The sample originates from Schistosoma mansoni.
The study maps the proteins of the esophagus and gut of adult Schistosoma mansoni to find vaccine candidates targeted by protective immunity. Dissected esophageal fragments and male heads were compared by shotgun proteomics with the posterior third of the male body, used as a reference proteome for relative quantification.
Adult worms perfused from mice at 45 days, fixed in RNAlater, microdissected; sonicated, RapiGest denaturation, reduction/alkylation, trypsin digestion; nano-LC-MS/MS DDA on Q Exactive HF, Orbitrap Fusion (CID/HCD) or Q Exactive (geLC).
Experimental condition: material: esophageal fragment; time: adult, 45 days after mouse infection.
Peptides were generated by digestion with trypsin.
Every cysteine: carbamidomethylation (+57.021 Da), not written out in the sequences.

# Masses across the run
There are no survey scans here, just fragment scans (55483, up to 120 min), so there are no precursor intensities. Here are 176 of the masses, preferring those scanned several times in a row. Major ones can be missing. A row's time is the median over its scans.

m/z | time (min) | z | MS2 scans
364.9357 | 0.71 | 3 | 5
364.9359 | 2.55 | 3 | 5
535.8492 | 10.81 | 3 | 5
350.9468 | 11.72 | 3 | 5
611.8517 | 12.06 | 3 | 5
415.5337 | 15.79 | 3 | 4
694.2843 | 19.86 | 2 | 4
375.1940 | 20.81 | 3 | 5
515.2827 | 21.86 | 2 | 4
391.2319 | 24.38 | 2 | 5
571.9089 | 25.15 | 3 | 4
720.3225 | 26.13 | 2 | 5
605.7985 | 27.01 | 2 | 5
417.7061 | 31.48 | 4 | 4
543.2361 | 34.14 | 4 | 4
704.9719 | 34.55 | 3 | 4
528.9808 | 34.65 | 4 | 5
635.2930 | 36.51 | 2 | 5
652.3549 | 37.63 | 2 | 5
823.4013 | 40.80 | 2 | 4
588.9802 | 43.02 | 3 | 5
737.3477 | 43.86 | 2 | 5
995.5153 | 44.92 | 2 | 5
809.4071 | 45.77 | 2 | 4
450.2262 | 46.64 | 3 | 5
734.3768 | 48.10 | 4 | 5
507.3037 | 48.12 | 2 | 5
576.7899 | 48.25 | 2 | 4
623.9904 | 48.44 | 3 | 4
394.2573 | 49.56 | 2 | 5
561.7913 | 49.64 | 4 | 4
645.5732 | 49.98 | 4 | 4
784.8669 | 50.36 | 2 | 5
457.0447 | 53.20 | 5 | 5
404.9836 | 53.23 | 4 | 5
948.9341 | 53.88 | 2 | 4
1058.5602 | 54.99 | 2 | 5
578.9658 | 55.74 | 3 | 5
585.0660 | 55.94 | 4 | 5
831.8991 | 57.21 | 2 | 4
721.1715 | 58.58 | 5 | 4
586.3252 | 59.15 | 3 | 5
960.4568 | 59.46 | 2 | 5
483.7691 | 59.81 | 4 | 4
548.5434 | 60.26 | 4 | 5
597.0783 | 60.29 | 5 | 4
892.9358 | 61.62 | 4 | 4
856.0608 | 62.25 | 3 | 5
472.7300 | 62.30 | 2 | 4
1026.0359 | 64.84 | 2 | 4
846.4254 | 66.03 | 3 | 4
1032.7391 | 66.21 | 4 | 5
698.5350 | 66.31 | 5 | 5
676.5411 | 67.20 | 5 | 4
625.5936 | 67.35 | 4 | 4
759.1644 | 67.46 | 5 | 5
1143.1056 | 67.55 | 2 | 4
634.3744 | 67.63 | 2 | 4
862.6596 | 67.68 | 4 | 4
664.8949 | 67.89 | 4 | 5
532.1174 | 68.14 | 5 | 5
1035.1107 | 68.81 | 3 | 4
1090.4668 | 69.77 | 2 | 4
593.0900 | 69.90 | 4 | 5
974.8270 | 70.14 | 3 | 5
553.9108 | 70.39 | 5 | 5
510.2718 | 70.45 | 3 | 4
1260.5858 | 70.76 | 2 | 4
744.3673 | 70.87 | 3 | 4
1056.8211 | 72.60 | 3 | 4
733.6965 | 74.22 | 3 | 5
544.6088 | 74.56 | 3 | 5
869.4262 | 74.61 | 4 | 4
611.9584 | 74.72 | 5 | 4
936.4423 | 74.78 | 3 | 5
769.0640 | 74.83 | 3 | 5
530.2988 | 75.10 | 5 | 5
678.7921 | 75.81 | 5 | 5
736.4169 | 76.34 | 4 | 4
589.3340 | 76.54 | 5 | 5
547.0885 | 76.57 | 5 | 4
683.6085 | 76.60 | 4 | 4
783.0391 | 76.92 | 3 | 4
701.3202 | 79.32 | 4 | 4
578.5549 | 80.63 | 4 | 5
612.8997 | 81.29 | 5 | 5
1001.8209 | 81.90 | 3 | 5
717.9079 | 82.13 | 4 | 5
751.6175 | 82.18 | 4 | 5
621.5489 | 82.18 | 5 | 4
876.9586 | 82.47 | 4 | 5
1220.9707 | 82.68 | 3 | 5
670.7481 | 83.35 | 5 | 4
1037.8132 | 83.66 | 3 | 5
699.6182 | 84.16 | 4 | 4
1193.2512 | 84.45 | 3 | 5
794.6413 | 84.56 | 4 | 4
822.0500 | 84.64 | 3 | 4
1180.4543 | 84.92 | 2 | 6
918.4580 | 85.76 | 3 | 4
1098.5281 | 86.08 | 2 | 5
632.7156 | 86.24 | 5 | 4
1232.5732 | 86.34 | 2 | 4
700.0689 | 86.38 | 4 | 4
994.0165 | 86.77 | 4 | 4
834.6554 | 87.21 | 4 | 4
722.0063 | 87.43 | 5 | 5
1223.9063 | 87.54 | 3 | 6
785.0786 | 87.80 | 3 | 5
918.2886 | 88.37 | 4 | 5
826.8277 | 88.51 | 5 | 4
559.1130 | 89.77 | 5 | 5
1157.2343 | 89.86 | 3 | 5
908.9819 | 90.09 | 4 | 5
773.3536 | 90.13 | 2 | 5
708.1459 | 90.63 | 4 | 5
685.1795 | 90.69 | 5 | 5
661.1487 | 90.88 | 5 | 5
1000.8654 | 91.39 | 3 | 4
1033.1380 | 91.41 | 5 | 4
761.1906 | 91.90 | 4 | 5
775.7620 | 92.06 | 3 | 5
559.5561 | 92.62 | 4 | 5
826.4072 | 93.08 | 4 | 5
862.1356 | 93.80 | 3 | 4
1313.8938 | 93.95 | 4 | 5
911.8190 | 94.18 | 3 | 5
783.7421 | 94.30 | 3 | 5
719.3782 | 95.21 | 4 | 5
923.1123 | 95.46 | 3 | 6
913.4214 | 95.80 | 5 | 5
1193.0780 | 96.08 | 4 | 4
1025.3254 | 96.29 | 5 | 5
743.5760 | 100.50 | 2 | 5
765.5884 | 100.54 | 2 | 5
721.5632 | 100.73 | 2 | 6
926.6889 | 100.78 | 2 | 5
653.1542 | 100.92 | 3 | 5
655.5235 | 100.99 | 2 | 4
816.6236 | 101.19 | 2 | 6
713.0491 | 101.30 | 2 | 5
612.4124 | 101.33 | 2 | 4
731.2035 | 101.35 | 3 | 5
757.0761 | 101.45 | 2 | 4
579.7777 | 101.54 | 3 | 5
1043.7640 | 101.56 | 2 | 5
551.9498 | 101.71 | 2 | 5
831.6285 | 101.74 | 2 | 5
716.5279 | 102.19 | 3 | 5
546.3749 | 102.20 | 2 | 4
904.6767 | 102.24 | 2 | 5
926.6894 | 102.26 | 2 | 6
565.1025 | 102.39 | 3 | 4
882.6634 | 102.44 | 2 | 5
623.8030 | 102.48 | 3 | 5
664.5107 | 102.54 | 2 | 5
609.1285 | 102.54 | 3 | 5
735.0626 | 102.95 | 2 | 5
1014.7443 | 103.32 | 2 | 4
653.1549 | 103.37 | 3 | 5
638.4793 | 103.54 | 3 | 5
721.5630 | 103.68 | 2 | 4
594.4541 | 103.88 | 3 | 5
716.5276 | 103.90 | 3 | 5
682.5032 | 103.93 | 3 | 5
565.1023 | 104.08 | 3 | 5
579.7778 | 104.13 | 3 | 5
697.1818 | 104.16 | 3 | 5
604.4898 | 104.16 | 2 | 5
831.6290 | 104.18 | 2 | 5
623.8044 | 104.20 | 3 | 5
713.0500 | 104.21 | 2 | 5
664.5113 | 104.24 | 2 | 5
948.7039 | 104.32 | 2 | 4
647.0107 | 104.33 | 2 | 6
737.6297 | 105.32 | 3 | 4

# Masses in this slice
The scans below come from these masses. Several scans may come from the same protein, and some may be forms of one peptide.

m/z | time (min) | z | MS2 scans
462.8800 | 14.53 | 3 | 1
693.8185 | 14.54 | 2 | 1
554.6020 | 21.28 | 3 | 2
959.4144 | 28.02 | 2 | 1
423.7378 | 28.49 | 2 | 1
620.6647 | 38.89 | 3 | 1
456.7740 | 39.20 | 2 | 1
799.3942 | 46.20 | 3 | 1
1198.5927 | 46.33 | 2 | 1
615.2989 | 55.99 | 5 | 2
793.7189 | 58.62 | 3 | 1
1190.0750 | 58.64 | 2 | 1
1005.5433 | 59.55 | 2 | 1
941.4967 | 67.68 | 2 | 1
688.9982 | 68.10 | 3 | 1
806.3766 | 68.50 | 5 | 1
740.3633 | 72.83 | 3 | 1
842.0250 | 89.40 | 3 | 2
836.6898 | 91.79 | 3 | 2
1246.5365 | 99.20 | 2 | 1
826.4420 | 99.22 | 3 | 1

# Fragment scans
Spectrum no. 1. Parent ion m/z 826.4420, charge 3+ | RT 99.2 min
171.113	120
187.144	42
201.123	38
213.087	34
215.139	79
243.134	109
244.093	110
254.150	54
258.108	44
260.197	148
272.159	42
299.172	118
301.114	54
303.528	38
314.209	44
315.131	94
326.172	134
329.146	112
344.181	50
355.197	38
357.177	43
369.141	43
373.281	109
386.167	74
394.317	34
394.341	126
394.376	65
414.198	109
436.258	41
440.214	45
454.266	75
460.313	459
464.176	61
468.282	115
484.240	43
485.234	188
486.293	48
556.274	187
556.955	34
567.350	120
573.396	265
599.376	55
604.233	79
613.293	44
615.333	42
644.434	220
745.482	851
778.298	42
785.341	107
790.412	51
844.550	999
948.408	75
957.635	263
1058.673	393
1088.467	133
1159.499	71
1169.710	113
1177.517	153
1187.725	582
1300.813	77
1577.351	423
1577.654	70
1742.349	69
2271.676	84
Peak labels:
260.197 → y2
373.281 → y3
187.144 → y3^2+
460.313 → y4
573.396 → y5
644.434 → y6
745.482 → y7
844.550 → y8
957.635 → y9
1058.673 → y10
1187.725 → y11
1300.813 → y12
171.113 → b2
299.172 → b3
414.198 → b4
485.234 → b5
556.274 → b6
613.293 → b7
785.341 → b9
948.408 → b10
1177.517 → b13
314.209 → y6-NH3^2+
1169.710 → y11-H2O
1088.467 → b12-H2O
1159.499 → b13-H2O
201.123 → internal VT
215.139 → internal TL
243.134 → internal IE
244.093 → internal QD
254.150 → internal SAI-H2O
258.108 → internal DAA
272.159 → internal SAI
301.114 → internal AGGD
315.131 → internal QDA
326.172 → internal IET-H2O
344.181 → internal IET
386.167 → internal QDAA
Call: AVQDAAGGDYASAIETLVTAISLIK (99%)
Protein: Cleavage and polyadenylation specificity factor subunit 6 (A0A3Q0KKB8)

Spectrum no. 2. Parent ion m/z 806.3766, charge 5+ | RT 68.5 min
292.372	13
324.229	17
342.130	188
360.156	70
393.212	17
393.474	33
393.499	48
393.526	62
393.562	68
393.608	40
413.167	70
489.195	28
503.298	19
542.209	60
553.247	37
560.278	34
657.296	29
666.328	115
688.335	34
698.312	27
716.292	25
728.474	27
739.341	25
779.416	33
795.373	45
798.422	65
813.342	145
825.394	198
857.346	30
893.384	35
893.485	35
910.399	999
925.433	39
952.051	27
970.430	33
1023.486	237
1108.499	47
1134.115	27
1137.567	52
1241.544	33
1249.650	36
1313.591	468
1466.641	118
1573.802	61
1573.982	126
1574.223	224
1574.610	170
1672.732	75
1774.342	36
Peak labels:
560.278 → y4
688.335 → y5
825.394 → y6
1313.591 → y10
657.296 → y10^2+
1672.732 → y13
324.229 → b3
779.416 → b7
1249.650 → b11
342.130 → internal PED
360.156 → internal PFD
393.212 → internal PPPT
413.167 → internal PEDA
489.195 → internal FDPE
542.209 → internal PEDAE
553.247 → internal PPPTC
666.328 → internal PPPTCI
698.312 → internal PPTCIE
716.292 → internal PTCIED
Call: LLPPPTCIEDIPEDAESVELHPFDPEFDHQQQER (60%)
Protein: Putative hsp40, subfamily A, members 1,2,4 (G4V805), if the peptide is right

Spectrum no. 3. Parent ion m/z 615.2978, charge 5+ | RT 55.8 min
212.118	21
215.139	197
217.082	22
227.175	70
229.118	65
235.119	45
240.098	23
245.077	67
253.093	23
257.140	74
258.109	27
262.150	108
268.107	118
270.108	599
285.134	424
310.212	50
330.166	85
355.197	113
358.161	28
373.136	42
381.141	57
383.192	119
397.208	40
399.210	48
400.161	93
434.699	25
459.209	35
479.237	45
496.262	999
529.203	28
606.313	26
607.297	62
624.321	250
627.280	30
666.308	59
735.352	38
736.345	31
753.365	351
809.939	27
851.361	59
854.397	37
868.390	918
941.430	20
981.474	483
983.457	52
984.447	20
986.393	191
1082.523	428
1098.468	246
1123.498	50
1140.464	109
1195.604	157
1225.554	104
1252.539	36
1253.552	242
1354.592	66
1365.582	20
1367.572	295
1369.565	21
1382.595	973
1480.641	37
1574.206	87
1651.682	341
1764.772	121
Peak labels:
262.150 → y2
399.210 → y3
496.262 → y4
624.321 → y5
753.365 → y6
868.390 → y7
434.699 → y7^2+
981.474 → y8
1082.523 → y9
1195.604 → y10
285.134 → b2
400.161 → b3
529.203 → b4
986.393 → b8
1140.464 → b10
1253.552 → b11
627.280 → b11^2+
1382.595 → b12
1651.682 → b15
1764.772 → b16
479.237 → y4-NH3
606.313 → y5-H2O
607.297 → y5-NH3
735.352 → y6-H2O
851.361 → y7-NH3
257.140 → a2
1225.554 → a11
1354.592 → a12
215.139 → internal IT
217.082 → internal DE-CO
227.175 → internal LI
229.118 → internal DL
235.119 → internal PH
240.098 → internal EQ-H2O
245.077 → internal DE
253.093 → internal HD
258.109 → internal EQ
270.108 → internal PGD
330.166 → internal TLD
358.161 → internal LDE
373.136 → internal DEQ
383.192 → internal PGDL
397.208 → internal EPGL
459.209 → internal TLDE
Call: FHDEGDREPGLEPGDLIITLDEQPHSR (99%)
Protein: Putative hsp40, subfamily A, members 1,2,4 (G4V805)

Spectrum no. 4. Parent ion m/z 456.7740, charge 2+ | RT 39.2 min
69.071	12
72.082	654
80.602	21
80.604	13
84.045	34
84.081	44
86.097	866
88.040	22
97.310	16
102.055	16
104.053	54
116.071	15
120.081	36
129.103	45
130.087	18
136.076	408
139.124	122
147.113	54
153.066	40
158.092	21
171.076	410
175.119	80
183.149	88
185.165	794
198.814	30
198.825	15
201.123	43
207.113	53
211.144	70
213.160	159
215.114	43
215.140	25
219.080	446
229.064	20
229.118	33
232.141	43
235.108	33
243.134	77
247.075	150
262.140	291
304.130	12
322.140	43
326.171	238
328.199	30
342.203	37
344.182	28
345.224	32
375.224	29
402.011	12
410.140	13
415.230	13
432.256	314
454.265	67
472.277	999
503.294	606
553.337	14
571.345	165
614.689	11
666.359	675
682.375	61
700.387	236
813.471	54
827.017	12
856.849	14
Peak labels:
147.113 → y1
262.140 → y2
375.224 → y3
472.277 → y4
571.345 → y5
700.387 → y6
813.471 → y7
213.160 → b2
342.203 → b3
129.103 → y1-H2O
130.087 → y1-NH3
454.265 → y4-H2O
553.337 → y5-H2O
682.375 → y6-H2O
185.165 → a2
183.149 → internal PI-CO
201.123 → internal EV-CO
211.144 → internal PI
215.140 → internal IE-CO
229.118 → internal EV
243.134 → internal IE
326.171 → internal EVP
72.082 → V immonium
84.045 → E-H2O immonium
84.081 → K-NH3 immonium
86.097 → L/I immonium
88.040 → D immonium
102.055 → E immonium
Call: VIEVPIDK (99%)
Protein: Putative hsp40, subfamily A, members 1,2,4 (G4V805)
Probably co-isolated: DMYASLGR (2+), giving y1 175.119, y2 232.141, b2 247.075, y3 345.224, b3 410.140, y4 432.256, y5 503.294, y6 666.359

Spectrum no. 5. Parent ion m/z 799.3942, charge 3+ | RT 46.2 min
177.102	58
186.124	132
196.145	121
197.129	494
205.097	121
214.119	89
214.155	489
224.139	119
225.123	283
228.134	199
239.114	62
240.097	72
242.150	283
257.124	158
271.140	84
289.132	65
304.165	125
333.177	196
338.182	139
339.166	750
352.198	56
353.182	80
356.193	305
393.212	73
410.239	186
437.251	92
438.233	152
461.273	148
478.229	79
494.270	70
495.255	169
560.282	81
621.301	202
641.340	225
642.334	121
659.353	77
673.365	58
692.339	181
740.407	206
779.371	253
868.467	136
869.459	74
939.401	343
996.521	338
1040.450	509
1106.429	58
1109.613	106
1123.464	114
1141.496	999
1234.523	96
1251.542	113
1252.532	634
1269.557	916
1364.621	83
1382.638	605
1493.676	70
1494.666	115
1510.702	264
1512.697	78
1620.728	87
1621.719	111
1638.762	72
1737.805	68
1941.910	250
Peak labels:
333.177 → y3
461.273 → y4
621.301 → y5
692.339 → y6
779.371 → y7
939.401 → y8
1040.450 → y9
1141.496 → y10
1269.557 → y11
1382.638 → y12
1510.702 → y13
1638.762 → y14
1941.910 → y17
242.150 → b2
356.193 → b3
659.353 → b6
1251.542 → y11-H2O
1252.532 → y11-NH3
1364.621 → y12-H2O
1493.676 → y13-NH3
1621.719 → y14-NH3
224.139 → b2-H2O
225.123 → b2-NH3
338.182 → b3-H2O
339.166 → b3-NH3
437.251 → b4-H2O
438.233 → b4-NH3
494.270 → b5-H2O
495.255 → b5-NH3
641.340 → b6-H2O
740.407 → b7-H2O
868.467 → b8-H2O
869.459 → b8-NH3
996.521 → b9-H2O
1109.613 → b10-H2O
214.155 → a2
177.102 → internal GF-CO
186.124 → internal KG
205.097 → internal GF
214.119 → internal NV
228.134 → internal LN
257.124 → internal QQ
271.140 → internal NVG
289.132 → internal CK
304.165 → internal VGF
Call: QLNVGFVQQIQTTCSACKGEK (99%)
Protein: Putative hsp40, subfamily A, members 1,2,4 (G4V805)

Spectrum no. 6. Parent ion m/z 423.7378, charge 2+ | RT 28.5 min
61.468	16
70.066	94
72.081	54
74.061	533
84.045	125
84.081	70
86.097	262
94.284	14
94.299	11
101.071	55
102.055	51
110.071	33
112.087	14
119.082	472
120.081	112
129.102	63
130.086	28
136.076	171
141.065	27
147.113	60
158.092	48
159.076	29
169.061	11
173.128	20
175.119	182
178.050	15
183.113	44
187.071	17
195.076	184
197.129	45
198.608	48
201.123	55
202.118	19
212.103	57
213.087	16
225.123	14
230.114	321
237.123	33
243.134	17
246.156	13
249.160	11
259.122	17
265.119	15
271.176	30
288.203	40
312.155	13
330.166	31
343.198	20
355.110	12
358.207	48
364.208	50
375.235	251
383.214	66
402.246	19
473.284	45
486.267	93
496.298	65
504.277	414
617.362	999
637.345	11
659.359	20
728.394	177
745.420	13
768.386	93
Peak labels:
175.119 → y1
288.203 → y2
375.235 → y3
504.277 → y4
617.362 → y5
745.420 → y6
230.114 → b2
343.198 → b3
158.092 → y1-NH3
271.176 → y2-NH3
358.207 → y3-NH3
486.267 → y4-H2O
728.394 → y6-NH3
364.208 → y6-H2O^2+
212.103 → b2-H2O
213.087 → b2-NH3
74.061 → a1
202.118 → a2
173.128 → internal SL-CO
183.113 → internal SL-H2O
201.123 → internal SL
225.123 → internal LE-H2O
243.134 → internal LE
312.155 → internal LES-H2O
330.166 → internal LES
84.045 → E-H2O immonium
86.097 → L/I immonium
101.071 → Q immonium
102.055 → E immonium
112.087 → R-NH3 immonium
Call: TQLESLR (99%)
Protein: Putative hsp40, subfamily A, members 1,2,4 (G4V805)

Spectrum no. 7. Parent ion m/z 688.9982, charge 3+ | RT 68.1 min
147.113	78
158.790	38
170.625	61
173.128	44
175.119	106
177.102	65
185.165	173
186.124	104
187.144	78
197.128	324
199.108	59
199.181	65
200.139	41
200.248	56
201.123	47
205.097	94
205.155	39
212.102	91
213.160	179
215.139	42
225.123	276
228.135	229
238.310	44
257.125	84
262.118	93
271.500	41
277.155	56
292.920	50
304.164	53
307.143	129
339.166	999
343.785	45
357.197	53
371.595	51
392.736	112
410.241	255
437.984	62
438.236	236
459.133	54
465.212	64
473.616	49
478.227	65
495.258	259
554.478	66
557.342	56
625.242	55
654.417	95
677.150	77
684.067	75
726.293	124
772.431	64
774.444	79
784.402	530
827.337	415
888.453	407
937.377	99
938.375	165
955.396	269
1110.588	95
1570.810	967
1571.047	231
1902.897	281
Peak labels:
147.113 → y1
307.143 → y2
465.212 → y4
625.242 → y5
726.293 → y6
827.337 → y7
955.396 → y8
225.123 → b2
339.166 → b3
438.236 → b4
495.258 → b5
1110.588 → b10
937.377 → y8-H2O
938.375 → y8-NH3
478.227 → b5-NH3
197.128 → a2
410.241 → a4
304.164 → internal VGF
Call: [Gln->pyro-Glu]-QLNVGFVQQIQTTCSACK (99%)
Protein: Putative hsp40, subfamily A, members 1,2,4 (G4V805)

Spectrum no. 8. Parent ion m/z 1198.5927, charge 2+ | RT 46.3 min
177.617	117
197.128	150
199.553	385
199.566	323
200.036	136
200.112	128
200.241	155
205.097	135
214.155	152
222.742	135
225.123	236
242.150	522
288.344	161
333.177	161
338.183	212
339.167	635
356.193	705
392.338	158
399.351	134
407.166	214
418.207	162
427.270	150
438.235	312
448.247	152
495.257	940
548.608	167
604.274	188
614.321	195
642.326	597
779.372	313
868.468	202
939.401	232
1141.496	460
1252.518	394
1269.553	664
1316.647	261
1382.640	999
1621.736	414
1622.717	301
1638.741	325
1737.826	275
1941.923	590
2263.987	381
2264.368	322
The same neutral mass as scan 5, in a different charge state and at about the same time. Shared peaks include that scan's b3, y3, y7, y8, y10, y11, y12 and y17.
Peak labels:
333.177 → y3
779.372 → y7
939.401 → y8
1141.496 → y10
1269.553 → y11
1382.640 → y12
1737.826 → y15
1941.923 → y17
242.150 → b2
356.193 → b3
604.274 → y5-NH3
1252.518 → y11-NH3
1621.736 → y14-NH3
225.123 → b2-NH3
338.183 → b3-H2O
339.167 → b3-NH3
438.235 → b4-NH3
495.257 → b5-NH3
642.326 → b6-NH3
868.468 → b8-H2O
214.155 → a2
205.097 → internal GF
418.207 → internal NVGF
Call: QLNVGFVQQIQTTCSACKGEK (99%)
Protein: Putative hsp40, subfamily A, members 1,2,4 (G4V805)

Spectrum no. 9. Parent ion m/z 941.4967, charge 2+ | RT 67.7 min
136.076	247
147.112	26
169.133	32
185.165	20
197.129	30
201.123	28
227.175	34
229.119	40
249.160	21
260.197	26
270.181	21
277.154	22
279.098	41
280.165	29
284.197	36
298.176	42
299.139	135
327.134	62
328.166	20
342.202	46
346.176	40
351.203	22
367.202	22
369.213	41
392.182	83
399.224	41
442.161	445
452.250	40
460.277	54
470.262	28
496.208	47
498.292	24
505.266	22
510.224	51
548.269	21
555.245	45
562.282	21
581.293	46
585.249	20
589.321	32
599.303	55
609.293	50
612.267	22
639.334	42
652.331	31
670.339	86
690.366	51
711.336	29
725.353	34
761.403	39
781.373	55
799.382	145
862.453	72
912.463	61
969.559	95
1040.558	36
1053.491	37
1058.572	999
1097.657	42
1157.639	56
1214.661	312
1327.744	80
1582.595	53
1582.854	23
Peak labels:
147.112 → y1
260.197 → y2
460.277 → y4
589.321 → y5
690.366 → y6
761.403 → y7
862.453 → y8
1058.572 → y10
1157.639 → y11
1214.661 → y12
1327.744 → y13
327.134 → b2
442.161 → b3
555.245 → b4
725.353 → b6
1040.558 → y10-H2O
299.139 → a2
169.133 → internal VP-CO
197.129 → internal VP
201.123 → internal VT
227.175 → internal LL
229.119 → internal DL
270.181 → internal LGV
279.098 → internal YD
280.165 → internal PVT-H2O
284.197 → internal LLG
298.176 → internal PVT
342.202 → internal DLL
369.213 → internal PVTA
392.182 → internal YDL
399.224 → internal DLLG
470.262 → internal PVTAT
505.266 → internal YDLL
599.303 → internal PVTATE
136.076 → Y immonium
Call: YYDLLGVPVTATEAEIK (99%)
Protein: Putative hsp40, subfamily A, members 1,2,4 (G4V805)

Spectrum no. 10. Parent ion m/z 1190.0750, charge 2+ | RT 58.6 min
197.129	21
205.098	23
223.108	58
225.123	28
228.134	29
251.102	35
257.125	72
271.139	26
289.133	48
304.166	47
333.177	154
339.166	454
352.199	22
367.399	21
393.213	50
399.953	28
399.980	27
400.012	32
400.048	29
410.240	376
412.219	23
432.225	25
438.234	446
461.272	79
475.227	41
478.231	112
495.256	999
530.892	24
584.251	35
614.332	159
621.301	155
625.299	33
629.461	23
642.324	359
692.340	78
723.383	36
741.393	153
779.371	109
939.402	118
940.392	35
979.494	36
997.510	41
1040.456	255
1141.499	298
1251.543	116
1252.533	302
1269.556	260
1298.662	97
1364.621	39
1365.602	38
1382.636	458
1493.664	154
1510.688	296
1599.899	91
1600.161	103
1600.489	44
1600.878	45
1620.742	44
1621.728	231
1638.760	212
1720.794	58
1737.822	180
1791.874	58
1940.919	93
Against scan 5, the neutral mass is about 17.03 Da lighter. Recurring here: scan 5's y7, y8, y9, y10, y11, y12, y13 and y14. Moved by the same mass: scan 5's b2 to 225.123, b3 to 339.166, b6 to 642.324.
Peak labels:
333.177 → y3
461.272 → y4
621.301 → y5
692.340 → y6
779.371 → y7
939.402 → y8
1040.456 → y9
1141.499 → y10
1269.556 → y11
1382.636 → y12
1510.688 → y13
1638.760 → y14
1737.822 → y15
225.123 → b2
339.166 → b3
438.234 → b4
495.256 → b5
642.324 → b6
741.393 → b7
997.510 → b9
1251.543 → y11-H2O
1252.533 → y11-NH3
1364.621 → y12-H2O
1365.602 → y12-NH3
1493.664 → y13-NH3
1620.742 → y14-H2O
1621.728 → y14-NH3
1720.794 → y15-NH3
478.231 → b5-NH3
625.299 → b6-NH3
723.383 → b7-H2O
979.494 → b9-H2O
197.129 → a2
410.240 → a4
614.332 → a6
205.098 → internal GF
228.134 → internal LN
257.125 → internal QQ
271.139 → internal NVG
289.133 → internal CK
304.166 → internal VGF
432.225 → internal GFVQ
Call: [Gln->pyro-Glu]-QLNVGFVQQIQTTCSACKGEK (99%)
Protein: Putative hsp40, subfamily A, members 1,2,4 (G4V805)

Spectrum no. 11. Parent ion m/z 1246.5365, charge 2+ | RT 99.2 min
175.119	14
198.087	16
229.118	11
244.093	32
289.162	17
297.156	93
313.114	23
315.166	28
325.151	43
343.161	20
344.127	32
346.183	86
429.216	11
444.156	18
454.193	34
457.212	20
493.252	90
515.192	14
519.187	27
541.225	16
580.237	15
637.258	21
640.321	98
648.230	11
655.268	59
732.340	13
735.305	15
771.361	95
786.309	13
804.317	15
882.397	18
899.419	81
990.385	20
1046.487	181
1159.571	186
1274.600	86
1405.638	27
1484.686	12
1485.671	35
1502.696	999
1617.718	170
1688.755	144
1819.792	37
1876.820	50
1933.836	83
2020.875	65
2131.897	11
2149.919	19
Peak labels:
175.119 → y1
289.162 → y3
346.183 → y4
493.252 → y5
640.321 → y6
771.361 → y7
899.419 → y8
1046.487 → y9
1159.571 → y10
1274.600 → y11
1405.638 → y12
1502.696 → y13
1617.718 → y14
1688.755 → y15
1819.792 → y16
1876.820 → y17
1933.836 → y18
2020.875 → y19
2149.919 → y20
244.093 → b3
343.161 → b4
804.317 → b9
990.385 → b11
882.397 → y8-NH3
1484.686 → y13-H2O
1485.671 → y13-NH3
2131.897 → y20-H2O
325.151 → b4-H2O
454.193 → b5-H2O
541.225 → b6-H2O
655.268 → b8-H2O
786.309 → b9-H2O
315.166 → a4
229.118 → internal VE
344.127 → internal DPM
457.212 → internal PMDI
732.340 → internal PMDIFQ
Call: EGGVESGGMADPMDIFQMFFGGGR (99%)
Protein: Putative hsp40, subfamily A, members 1,2,4 (G4V805)

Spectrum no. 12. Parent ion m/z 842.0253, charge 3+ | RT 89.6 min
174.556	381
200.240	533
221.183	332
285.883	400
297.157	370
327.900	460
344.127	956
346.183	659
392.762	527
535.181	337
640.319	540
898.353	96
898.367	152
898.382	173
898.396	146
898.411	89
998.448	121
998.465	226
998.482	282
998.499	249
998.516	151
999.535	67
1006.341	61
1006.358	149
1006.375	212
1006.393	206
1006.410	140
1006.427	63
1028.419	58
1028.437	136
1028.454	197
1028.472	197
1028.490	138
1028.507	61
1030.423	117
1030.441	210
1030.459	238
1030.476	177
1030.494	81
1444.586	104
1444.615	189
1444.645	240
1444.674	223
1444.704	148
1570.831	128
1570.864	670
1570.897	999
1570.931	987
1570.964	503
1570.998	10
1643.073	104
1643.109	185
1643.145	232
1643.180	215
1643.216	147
Peak labels:
346.183 → y4
640.319 → y6
1006.375 → b11
898.382 → y8-NH3
998.482 → y9-CH4SO
1444.586 → b15-H2O
Call: EGGVESGGM[Oxidation]ADPMDIFQM[Oxidation]FFGGGR (45%); alternatively EGGVESGGMADPM[Oxidation]DIFQM[Oxidation]FFGGGR (10%)
Same sequence; the site is what is uncertain.
Protein: Putative hsp40, subfamily A, members 1,2,4 (G4V805), if the peptide is right

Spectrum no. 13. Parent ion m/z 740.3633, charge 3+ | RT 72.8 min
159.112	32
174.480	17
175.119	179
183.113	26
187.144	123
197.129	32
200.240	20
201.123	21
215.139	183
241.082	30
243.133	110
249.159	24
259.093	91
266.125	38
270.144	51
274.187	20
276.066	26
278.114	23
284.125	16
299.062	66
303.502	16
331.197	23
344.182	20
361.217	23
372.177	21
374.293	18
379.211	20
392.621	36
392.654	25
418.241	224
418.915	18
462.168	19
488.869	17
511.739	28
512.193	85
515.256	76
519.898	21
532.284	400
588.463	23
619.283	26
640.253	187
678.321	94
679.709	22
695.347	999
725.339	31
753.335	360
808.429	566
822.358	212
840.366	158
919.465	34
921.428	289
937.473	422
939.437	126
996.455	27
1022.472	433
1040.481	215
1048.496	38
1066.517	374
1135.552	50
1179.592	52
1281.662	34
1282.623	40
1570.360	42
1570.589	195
Peak labels:
175.119 → y1
274.187 → y2
361.217 → y3
418.241 → y4
532.284 → y5
695.347 → y6
808.429 → y7
937.473 → y8
1066.517 → y9
1179.592 → y10
276.066 → b2
512.193 → b4
640.253 → b5
753.335 → b6
840.366 → b7
939.437 → b8
1040.481 → b9
515.256 → y5-NH3
678.321 → y6-NH3
919.465 → y8-H2O
822.358 → b7-H2O
921.428 → b8-H2O
1022.472 → b9-H2O
511.739 → b9-H2O^2+
1135.552 → b10-H2O
725.339 → a6
183.113 → internal LS-H2O
187.144 → internal TL-CO
197.129 → internal TL-H2O
201.123 → internal LS
215.139 → internal TL
241.082 → internal EE-H2O
243.133 → internal LE
259.093 → internal EE
266.125 → internal HQ
278.114 → internal YN
344.182 → internal TLE
372.177 → internal LEE
379.211 → internal HQL
Call: DCVHQLSVTLEELYNGSVR (99%)
Protein: Putative hsp40, subfamily A, members 1,2,4 (G4V805)

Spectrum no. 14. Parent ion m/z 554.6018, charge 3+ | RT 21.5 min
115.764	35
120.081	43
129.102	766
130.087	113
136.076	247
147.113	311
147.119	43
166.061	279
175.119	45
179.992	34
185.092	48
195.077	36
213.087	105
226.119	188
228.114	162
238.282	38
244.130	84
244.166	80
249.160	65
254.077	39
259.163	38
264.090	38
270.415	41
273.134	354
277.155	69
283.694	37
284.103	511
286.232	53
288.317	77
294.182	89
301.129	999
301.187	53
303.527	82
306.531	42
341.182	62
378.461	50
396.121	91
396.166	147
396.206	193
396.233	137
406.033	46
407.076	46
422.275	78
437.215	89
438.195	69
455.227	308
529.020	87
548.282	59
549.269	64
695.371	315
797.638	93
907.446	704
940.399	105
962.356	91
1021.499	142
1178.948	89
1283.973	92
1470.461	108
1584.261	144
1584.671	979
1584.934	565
Peak labels:
147.113 → y1
294.182 → y2
422.275 → y3
695.371 → y6
907.446 → y8
1021.499 → y9
301.129 → b2
129.102 → y1-H2O
130.087 → y1-NH3
277.155 → y2-NH3
273.134 → a2
341.182 → internal PDK
455.227 → internal PDKN
120.081 → F immonium
136.076 → Y immonium
Call: YHPDKNPDSADKFK (99%)
Protein: Putative hsp40, subfamily A, members 1,2,4 (G4V805)

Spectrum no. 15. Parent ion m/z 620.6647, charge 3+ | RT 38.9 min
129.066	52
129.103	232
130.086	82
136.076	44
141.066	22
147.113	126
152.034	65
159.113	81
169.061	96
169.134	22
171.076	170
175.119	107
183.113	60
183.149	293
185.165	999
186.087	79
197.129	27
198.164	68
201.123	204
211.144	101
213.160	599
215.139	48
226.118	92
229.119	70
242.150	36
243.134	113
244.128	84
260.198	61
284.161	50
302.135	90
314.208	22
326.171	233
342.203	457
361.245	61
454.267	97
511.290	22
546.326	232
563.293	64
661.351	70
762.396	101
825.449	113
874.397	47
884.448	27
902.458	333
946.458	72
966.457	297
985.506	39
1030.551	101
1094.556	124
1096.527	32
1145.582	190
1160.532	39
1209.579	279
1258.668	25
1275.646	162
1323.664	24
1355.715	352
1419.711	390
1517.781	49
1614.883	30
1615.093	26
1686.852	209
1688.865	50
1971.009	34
Relative to scan 4, this peptide measures about 947.44 Da heavier. The peaks in common include scan 4's b2, b3 and y1. Moved by the same mass: scan 4's y2 to 1209.579 (y11 here), y4 to 1419.711 (y13 here).
Peak labels:
147.113 → y1
260.198 → y2
361.245 → y3
546.326 → y5
661.351 → y6
762.396 → y7
966.457 → y9
1094.556 → y10
1209.579 → y11
1419.711 → y13
213.160 → b2
342.203 → b3
129.103 → y1-H2O
130.086 → y1-NH3
902.458 → y9-CH4SO
1030.551 → y10-CH4SO
1145.582 → y11-CH4SO
1258.668 → y12-CH4SO
1355.715 → y13-CH4SO
185.165 → a2
314.208 → a3
169.134 → internal VP-CO
183.149 → internal PI-CO
186.087 → internal GQ
197.129 → internal VP
201.123 → internal EV-CO
211.144 → internal PI
215.139 → internal TI
229.119 → internal EV
243.134 → internal IE
244.128 → internal DK
326.171 → internal EVP
454.267 → internal PIDK
511.290 → internal PIDKG
Call: VIEVPIDKGM[Oxidation]TDGQTIK (99%)
Protein: Putative hsp40, subfamily A, members 1,2,4 (G4V805)

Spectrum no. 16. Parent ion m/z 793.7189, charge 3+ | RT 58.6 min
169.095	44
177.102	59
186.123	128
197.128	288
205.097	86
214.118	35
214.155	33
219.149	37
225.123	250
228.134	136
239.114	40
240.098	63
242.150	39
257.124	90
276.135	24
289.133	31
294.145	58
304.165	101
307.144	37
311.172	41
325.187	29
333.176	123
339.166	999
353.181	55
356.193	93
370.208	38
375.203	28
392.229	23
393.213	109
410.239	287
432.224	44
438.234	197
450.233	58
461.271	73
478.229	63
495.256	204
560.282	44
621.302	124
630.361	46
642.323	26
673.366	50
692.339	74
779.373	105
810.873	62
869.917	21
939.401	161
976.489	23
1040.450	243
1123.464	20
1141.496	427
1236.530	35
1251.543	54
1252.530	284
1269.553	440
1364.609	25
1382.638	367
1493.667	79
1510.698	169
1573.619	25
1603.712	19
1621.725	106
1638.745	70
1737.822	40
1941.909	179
Same neutral mass as scan 10, in a different charge state and at about the same time. The peaks in common include scan 10's y8, y9, y10, y11, y12, y13, y14 and y15.
Peak labels:
333.176 → y3
461.271 → y4
621.302 → y5
692.339 → y6
779.373 → y7
939.401 → y8
1040.450 → y9
1141.496 → y10
1269.553 → y11
1382.638 → y12
1510.698 → y13
1638.745 → y14
1737.822 → y15
1941.909 → y17
225.123 → b2
339.166 → b3
438.234 → b4
495.256 → b5
642.323 → b6
1251.543 → y11-H2O
1252.530 → y11-NH3
1493.667 → y13-NH3
1621.725 → y14-NH3
810.873 → y14-H2O^2+
478.229 → b5-NH3
197.128 → a2
311.172 → a3
410.239 → a4
177.102 → internal GF-CO
186.123 → internal KG
205.097 → internal GF
214.118 → internal NV
214.155 → internal QI-CO
228.134 → internal LN
242.150 → internal QI
257.124 → internal QQ
289.133 → internal CK
304.165 → internal VGF
356.193 → internal VQQ
370.208 → internal QQI
375.203 → internal FVQ
432.224 → internal GFVQ
Call: [Gln->pyro-Glu]-QLNVGFVQQIQTTCSACKGEK (99%)
Protein: Putative hsp40, subfamily A, members 1,2,4 (G4V805)

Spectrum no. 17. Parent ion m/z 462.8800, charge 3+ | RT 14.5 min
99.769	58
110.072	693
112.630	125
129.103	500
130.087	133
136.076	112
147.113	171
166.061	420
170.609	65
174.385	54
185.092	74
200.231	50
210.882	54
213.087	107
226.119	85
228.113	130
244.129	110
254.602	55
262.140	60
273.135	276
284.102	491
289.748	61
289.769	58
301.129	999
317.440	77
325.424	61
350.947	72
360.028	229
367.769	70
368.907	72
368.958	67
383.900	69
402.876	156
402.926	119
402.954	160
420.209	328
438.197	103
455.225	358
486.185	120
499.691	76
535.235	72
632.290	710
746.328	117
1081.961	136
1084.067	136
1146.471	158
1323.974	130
Compared with scan 14, this peptide measures about 275.17 Da lighter. Recurring here: that scan's b2 and y1. Moved by the same mass: scan 14's y6 to 420.209 (y4 here), y8 to 632.290 (y6 here), y9 to 746.328 (y7 here).
Peak labels:
147.113 → y1
262.140 → y2
420.209 → y4
535.235 → y5
632.290 → y6
746.328 → y7
301.129 → b2
129.103 → y1-H2O
130.087 → y1-NH3
244.129 → y2-H2O
273.135 → a2
185.092 → internal PD-CO
213.087 → internal PD
455.225 → internal PDKN
486.185 → internal PDSAD
110.072 → H immonium
136.076 → Y immonium
Call: YHPDKNPDSADK (99%)
Protein: Putative hsp40, subfamily A, members 1,2,4 (G4V805)

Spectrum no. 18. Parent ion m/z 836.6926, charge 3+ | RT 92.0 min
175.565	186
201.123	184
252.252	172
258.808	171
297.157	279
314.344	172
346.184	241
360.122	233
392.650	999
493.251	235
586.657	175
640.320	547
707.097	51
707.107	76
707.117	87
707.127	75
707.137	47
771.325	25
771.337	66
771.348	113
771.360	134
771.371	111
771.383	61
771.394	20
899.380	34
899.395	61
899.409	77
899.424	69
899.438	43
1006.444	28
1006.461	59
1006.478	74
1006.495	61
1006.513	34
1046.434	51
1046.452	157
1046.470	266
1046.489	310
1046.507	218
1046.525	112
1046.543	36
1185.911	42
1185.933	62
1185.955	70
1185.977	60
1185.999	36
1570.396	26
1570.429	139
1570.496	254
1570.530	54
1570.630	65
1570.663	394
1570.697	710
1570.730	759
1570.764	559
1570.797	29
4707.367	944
Compared with scan 11, this peptide measures about 16.00 Da heavier. The peaks in common include scan 11's y4, y5, y6, y7, y8 and y9.
Peak labels:
346.184 → y4
493.251 → y5
640.320 → y6
771.360 → y7
899.424 → y8
1046.489 → y9
Call: EGGVESGGMADPM[Oxidation]DIFQMFFGGGR (55%); alternatively EGGVESGGM[Oxidation]ADPMDIFQMFFGGGR (35%)
Same sequence; the site is what is uncertain.
Protein: Putative hsp40, subfamily A, members 1,2,4 (G4V805)

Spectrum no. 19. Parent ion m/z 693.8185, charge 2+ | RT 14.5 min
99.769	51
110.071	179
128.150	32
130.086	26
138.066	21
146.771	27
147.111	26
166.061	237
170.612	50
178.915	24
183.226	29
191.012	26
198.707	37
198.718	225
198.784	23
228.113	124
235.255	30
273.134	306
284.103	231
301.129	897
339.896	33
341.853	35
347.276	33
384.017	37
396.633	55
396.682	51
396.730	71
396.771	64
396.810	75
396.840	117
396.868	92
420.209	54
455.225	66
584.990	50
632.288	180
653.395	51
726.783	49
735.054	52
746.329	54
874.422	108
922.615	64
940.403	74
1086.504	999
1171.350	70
The same neutral mass as scan 17, in a different charge state and at about the same time. Shared peaks include that scan's b2, y1, y4, y6 and y7.
Peak labels:
147.111 → y1
420.209 → y4
632.288 → y6
746.329 → y7
874.422 → y8
1086.504 → y10
301.129 → b2
130.086 → y1-NH3
273.134 → a2
455.225 → internal PDKN
110.071 → H immonium
Call: YHPDKNPDSADK (99%)
Protein: Putative hsp40, subfamily A, members 1,2,4 (G4V805)

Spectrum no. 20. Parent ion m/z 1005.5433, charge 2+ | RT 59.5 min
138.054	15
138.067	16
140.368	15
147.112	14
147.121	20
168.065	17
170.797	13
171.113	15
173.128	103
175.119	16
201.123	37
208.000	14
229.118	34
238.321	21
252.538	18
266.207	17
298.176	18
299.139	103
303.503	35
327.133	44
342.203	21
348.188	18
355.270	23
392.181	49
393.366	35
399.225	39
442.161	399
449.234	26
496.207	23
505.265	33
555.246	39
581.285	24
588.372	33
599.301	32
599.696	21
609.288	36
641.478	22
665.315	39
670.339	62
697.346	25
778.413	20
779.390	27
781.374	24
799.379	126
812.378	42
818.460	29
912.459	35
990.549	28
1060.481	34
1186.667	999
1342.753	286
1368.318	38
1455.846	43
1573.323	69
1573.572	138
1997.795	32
Against scan 9, the neutral mass is about 128.09 Da heavier. The peaks in common include scan 9's b2, b3, b4 and y1. Moved by the same mass: that scan's y4 to 588.372 (y5 here), y6 to 818.460 (y7 here), y8 to 990.549 (y9 here), y10 to 1186.667 (y11 here), y12 to 1342.753 (y13 here).
Peak labels:
147.112 → y1
588.372 → y5
818.460 → y7
990.549 → y9
1186.667 → y11
1342.753 → y13
1455.846 → y14
327.133 → b2
442.161 → b3
555.246 → b4
299.139 → a2
171.113 → internal LG
173.128 → internal VT-CO
201.123 → internal VT
229.118 → internal DL
298.176 → internal PVT
342.203 → internal DLL
392.181 → internal YDL
399.225 → internal DLLG
505.265 → internal YDLL
599.301 → internal PVTATE
Call: YYDLLGVPVTATEAEIKK (99%)
Protein: Putative hsp40, subfamily A, members 1,2,4 (G4V805)

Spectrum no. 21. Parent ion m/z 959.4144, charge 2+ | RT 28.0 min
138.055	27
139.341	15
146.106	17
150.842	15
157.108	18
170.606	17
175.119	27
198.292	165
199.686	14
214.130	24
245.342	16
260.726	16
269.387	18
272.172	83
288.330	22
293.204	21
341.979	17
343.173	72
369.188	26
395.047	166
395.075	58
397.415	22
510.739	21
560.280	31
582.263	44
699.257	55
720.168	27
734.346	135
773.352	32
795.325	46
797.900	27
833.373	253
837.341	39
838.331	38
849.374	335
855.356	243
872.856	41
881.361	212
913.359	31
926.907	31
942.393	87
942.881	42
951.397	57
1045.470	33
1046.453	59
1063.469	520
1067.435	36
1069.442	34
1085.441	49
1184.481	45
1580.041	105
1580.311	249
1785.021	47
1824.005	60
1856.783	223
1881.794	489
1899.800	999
Peak labels:
175.119 → y1
272.172 → y2
560.280 → y5
855.356 → y8
1184.481 → y11
881.361 → y16^2+
214.130 → b2
343.173 → b3
734.346 → b6
849.374 → b7
1063.469 → b9
157.108 → y1-H2O
369.188 → y3-NH3
837.341 → y8-H2O
838.331 → y8-NH3
872.856 → y16-NH3^2+
1046.453 → b9-NH3
Call: RGEVYEDVDGSESSNPR with a sodium ion in place of a proton (+21.982 Da) (unlocalised) (90%)
Protein: Putative hsp40, subfamily A, members 1,2,4 (G4V805)

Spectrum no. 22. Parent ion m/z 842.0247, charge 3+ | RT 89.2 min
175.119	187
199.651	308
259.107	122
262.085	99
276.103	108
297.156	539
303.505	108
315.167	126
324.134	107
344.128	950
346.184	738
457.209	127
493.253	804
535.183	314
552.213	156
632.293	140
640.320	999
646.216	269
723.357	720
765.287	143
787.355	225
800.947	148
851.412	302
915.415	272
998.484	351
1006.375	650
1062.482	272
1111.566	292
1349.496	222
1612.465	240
Compared with scan 11, this peptide measures about 31.99 Da heavier. Recurring here: scan 11's y1, y4, y5 and y6.
Peak labels:
175.119 → y1
346.184 → y4
493.253 → y5
640.320 → y6
787.355 → y7
915.415 → y8
1062.482 → y9
1006.375 → b11
1349.496 → b14
723.357 → y7-CH4SO
851.412 → y8-CH4SO
998.484 → y9-CH4SO
1111.566 → y10-CH4SO
262.085 → internal GGM[Oxidation]
276.103 → internal QM[Oxidation]
344.128 → internal DPM
457.209 → internal PMDI
Call: EGGVESGGM[Oxidation]ADPMDIFQM[Oxidation]FFGGGR (80%); alternatively EGGVESGGMADPM[Oxidation]DIFQM[Oxidation]FFGGGR (10%)
Same sequence; the site is what is uncertain.
Protein: Putative hsp40, subfamily A, members 1,2,4 (G4V805)

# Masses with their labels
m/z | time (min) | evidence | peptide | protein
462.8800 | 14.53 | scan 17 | YHPDKNPDSADK | Putative hsp40, subfamily A, members 1,2,4 (G4V805)
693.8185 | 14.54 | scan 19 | YHPDKNPDSADK | Putative hsp40, subfamily A, members 1,2,4 (G4V805)
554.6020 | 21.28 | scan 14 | YHPDKNPDSADKFK | Putative hsp40, subfamily A, members 1,2,4 (G4V805)
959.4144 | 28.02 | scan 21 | RGEVYEDVDGSESSNPR and a sodium ion in place of a proton (+21.982 Da), position not fixed by the fragments | Putative hsp40, subfamily A, members 1,2,4 (G4V805)
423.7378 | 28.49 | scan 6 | TQLESLR | Putative hsp40, subfamily A, members 1,2,4 (G4V805)
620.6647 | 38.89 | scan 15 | VIEVPIDKGM[Oxidation]TDGQTIK | Putative hsp40, subfamily A, members 1,2,4 (G4V805)
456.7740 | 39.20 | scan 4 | VIEVPIDK | Putative hsp40, subfamily A, members 1,2,4 (G4V805)
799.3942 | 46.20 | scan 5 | QLNVGFVQQIQTTCSACKGEK | Putative hsp40, subfamily A, members 1,2,4 (G4V805)
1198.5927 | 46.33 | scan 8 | QLNVGFVQQIQTTCSACKGEK | Putative hsp40, subfamily A, members 1,2,4 (G4V805)
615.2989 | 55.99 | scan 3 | FHDEGDREPGLEPGDLIITLDEQPHSR | Putative hsp40, subfamily A, members 1,2,4 (G4V805)
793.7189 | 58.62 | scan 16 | [Gln->pyro-Glu]-QLNVGFVQQIQTTCSACKGEK | Putative hsp40, subfamily A, members 1,2,4 (G4V805)
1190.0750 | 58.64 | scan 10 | [Gln->pyro-Glu]-QLNVGFVQQIQTTCSACKGEK | Putative hsp40, subfamily A, members 1,2,4 (G4V805)
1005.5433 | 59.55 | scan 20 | YYDLLGVPVTATEAEIKK | Putative hsp40, subfamily A, members 1,2,4 (G4V805)
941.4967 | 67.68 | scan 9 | YYDLLGVPVTATEAEIK | Putative hsp40, subfamily A, members 1,2,4 (G4V805)
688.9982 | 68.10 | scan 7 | [Gln->pyro-Glu]-QLNVGFVQQIQTTCSACK | Putative hsp40, subfamily A, members 1,2,4 (G4V805)
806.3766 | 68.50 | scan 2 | LLPPPTCIEDIPEDAESVELHPFDPEFDHQQQER (uncertain) | Putative hsp40, subfamily A, members 1,2,4 (G4V805), if the peptide is right
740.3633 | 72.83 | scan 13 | DCVHQLSVTLEELYNGSVR | Putative hsp40, subfamily A, members 1,2,4 (G4V805)
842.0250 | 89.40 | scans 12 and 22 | EGGVESGGM[Oxidation]ADPMDIFQM[Oxidation]FFGGGR (site uncertain) | Putative hsp40, subfamily A, members 1,2,4 (G4V805)
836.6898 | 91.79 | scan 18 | EGGVESGGMADPM[Oxidation]DIFQMFFGGGR (site uncertain) | Putative hsp40, subfamily A, members 1,2,4 (G4V805)
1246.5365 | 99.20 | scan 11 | EGGVESGGMADPMDIFQMFFGGGR | Putative hsp40, subfamily A, members 1,2,4 (G4V805)
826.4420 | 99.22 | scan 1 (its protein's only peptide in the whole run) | AVQDAAGGDYASAIETLVTAISLIK | Cleavage and polyadenylation specificity factor subunit 6 (A0A3Q0KKB8) (rests on one peptide)

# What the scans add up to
- Scans 3, 4, 5, 6, 7, 8, 9, 10, 11, 13, 14, 15, 16, 17, 18, 19, 20, 21 and 22: 13 peptides of Putative hsp40, subfamily A, members 1,2,4 (G4V805). These scans cover residues 7-24, 33-46, 74-97, 106-124, 164-184, 207-250, 337-343 and 379-395 of its 401 residues. Scans 2 and 12 may belong here too.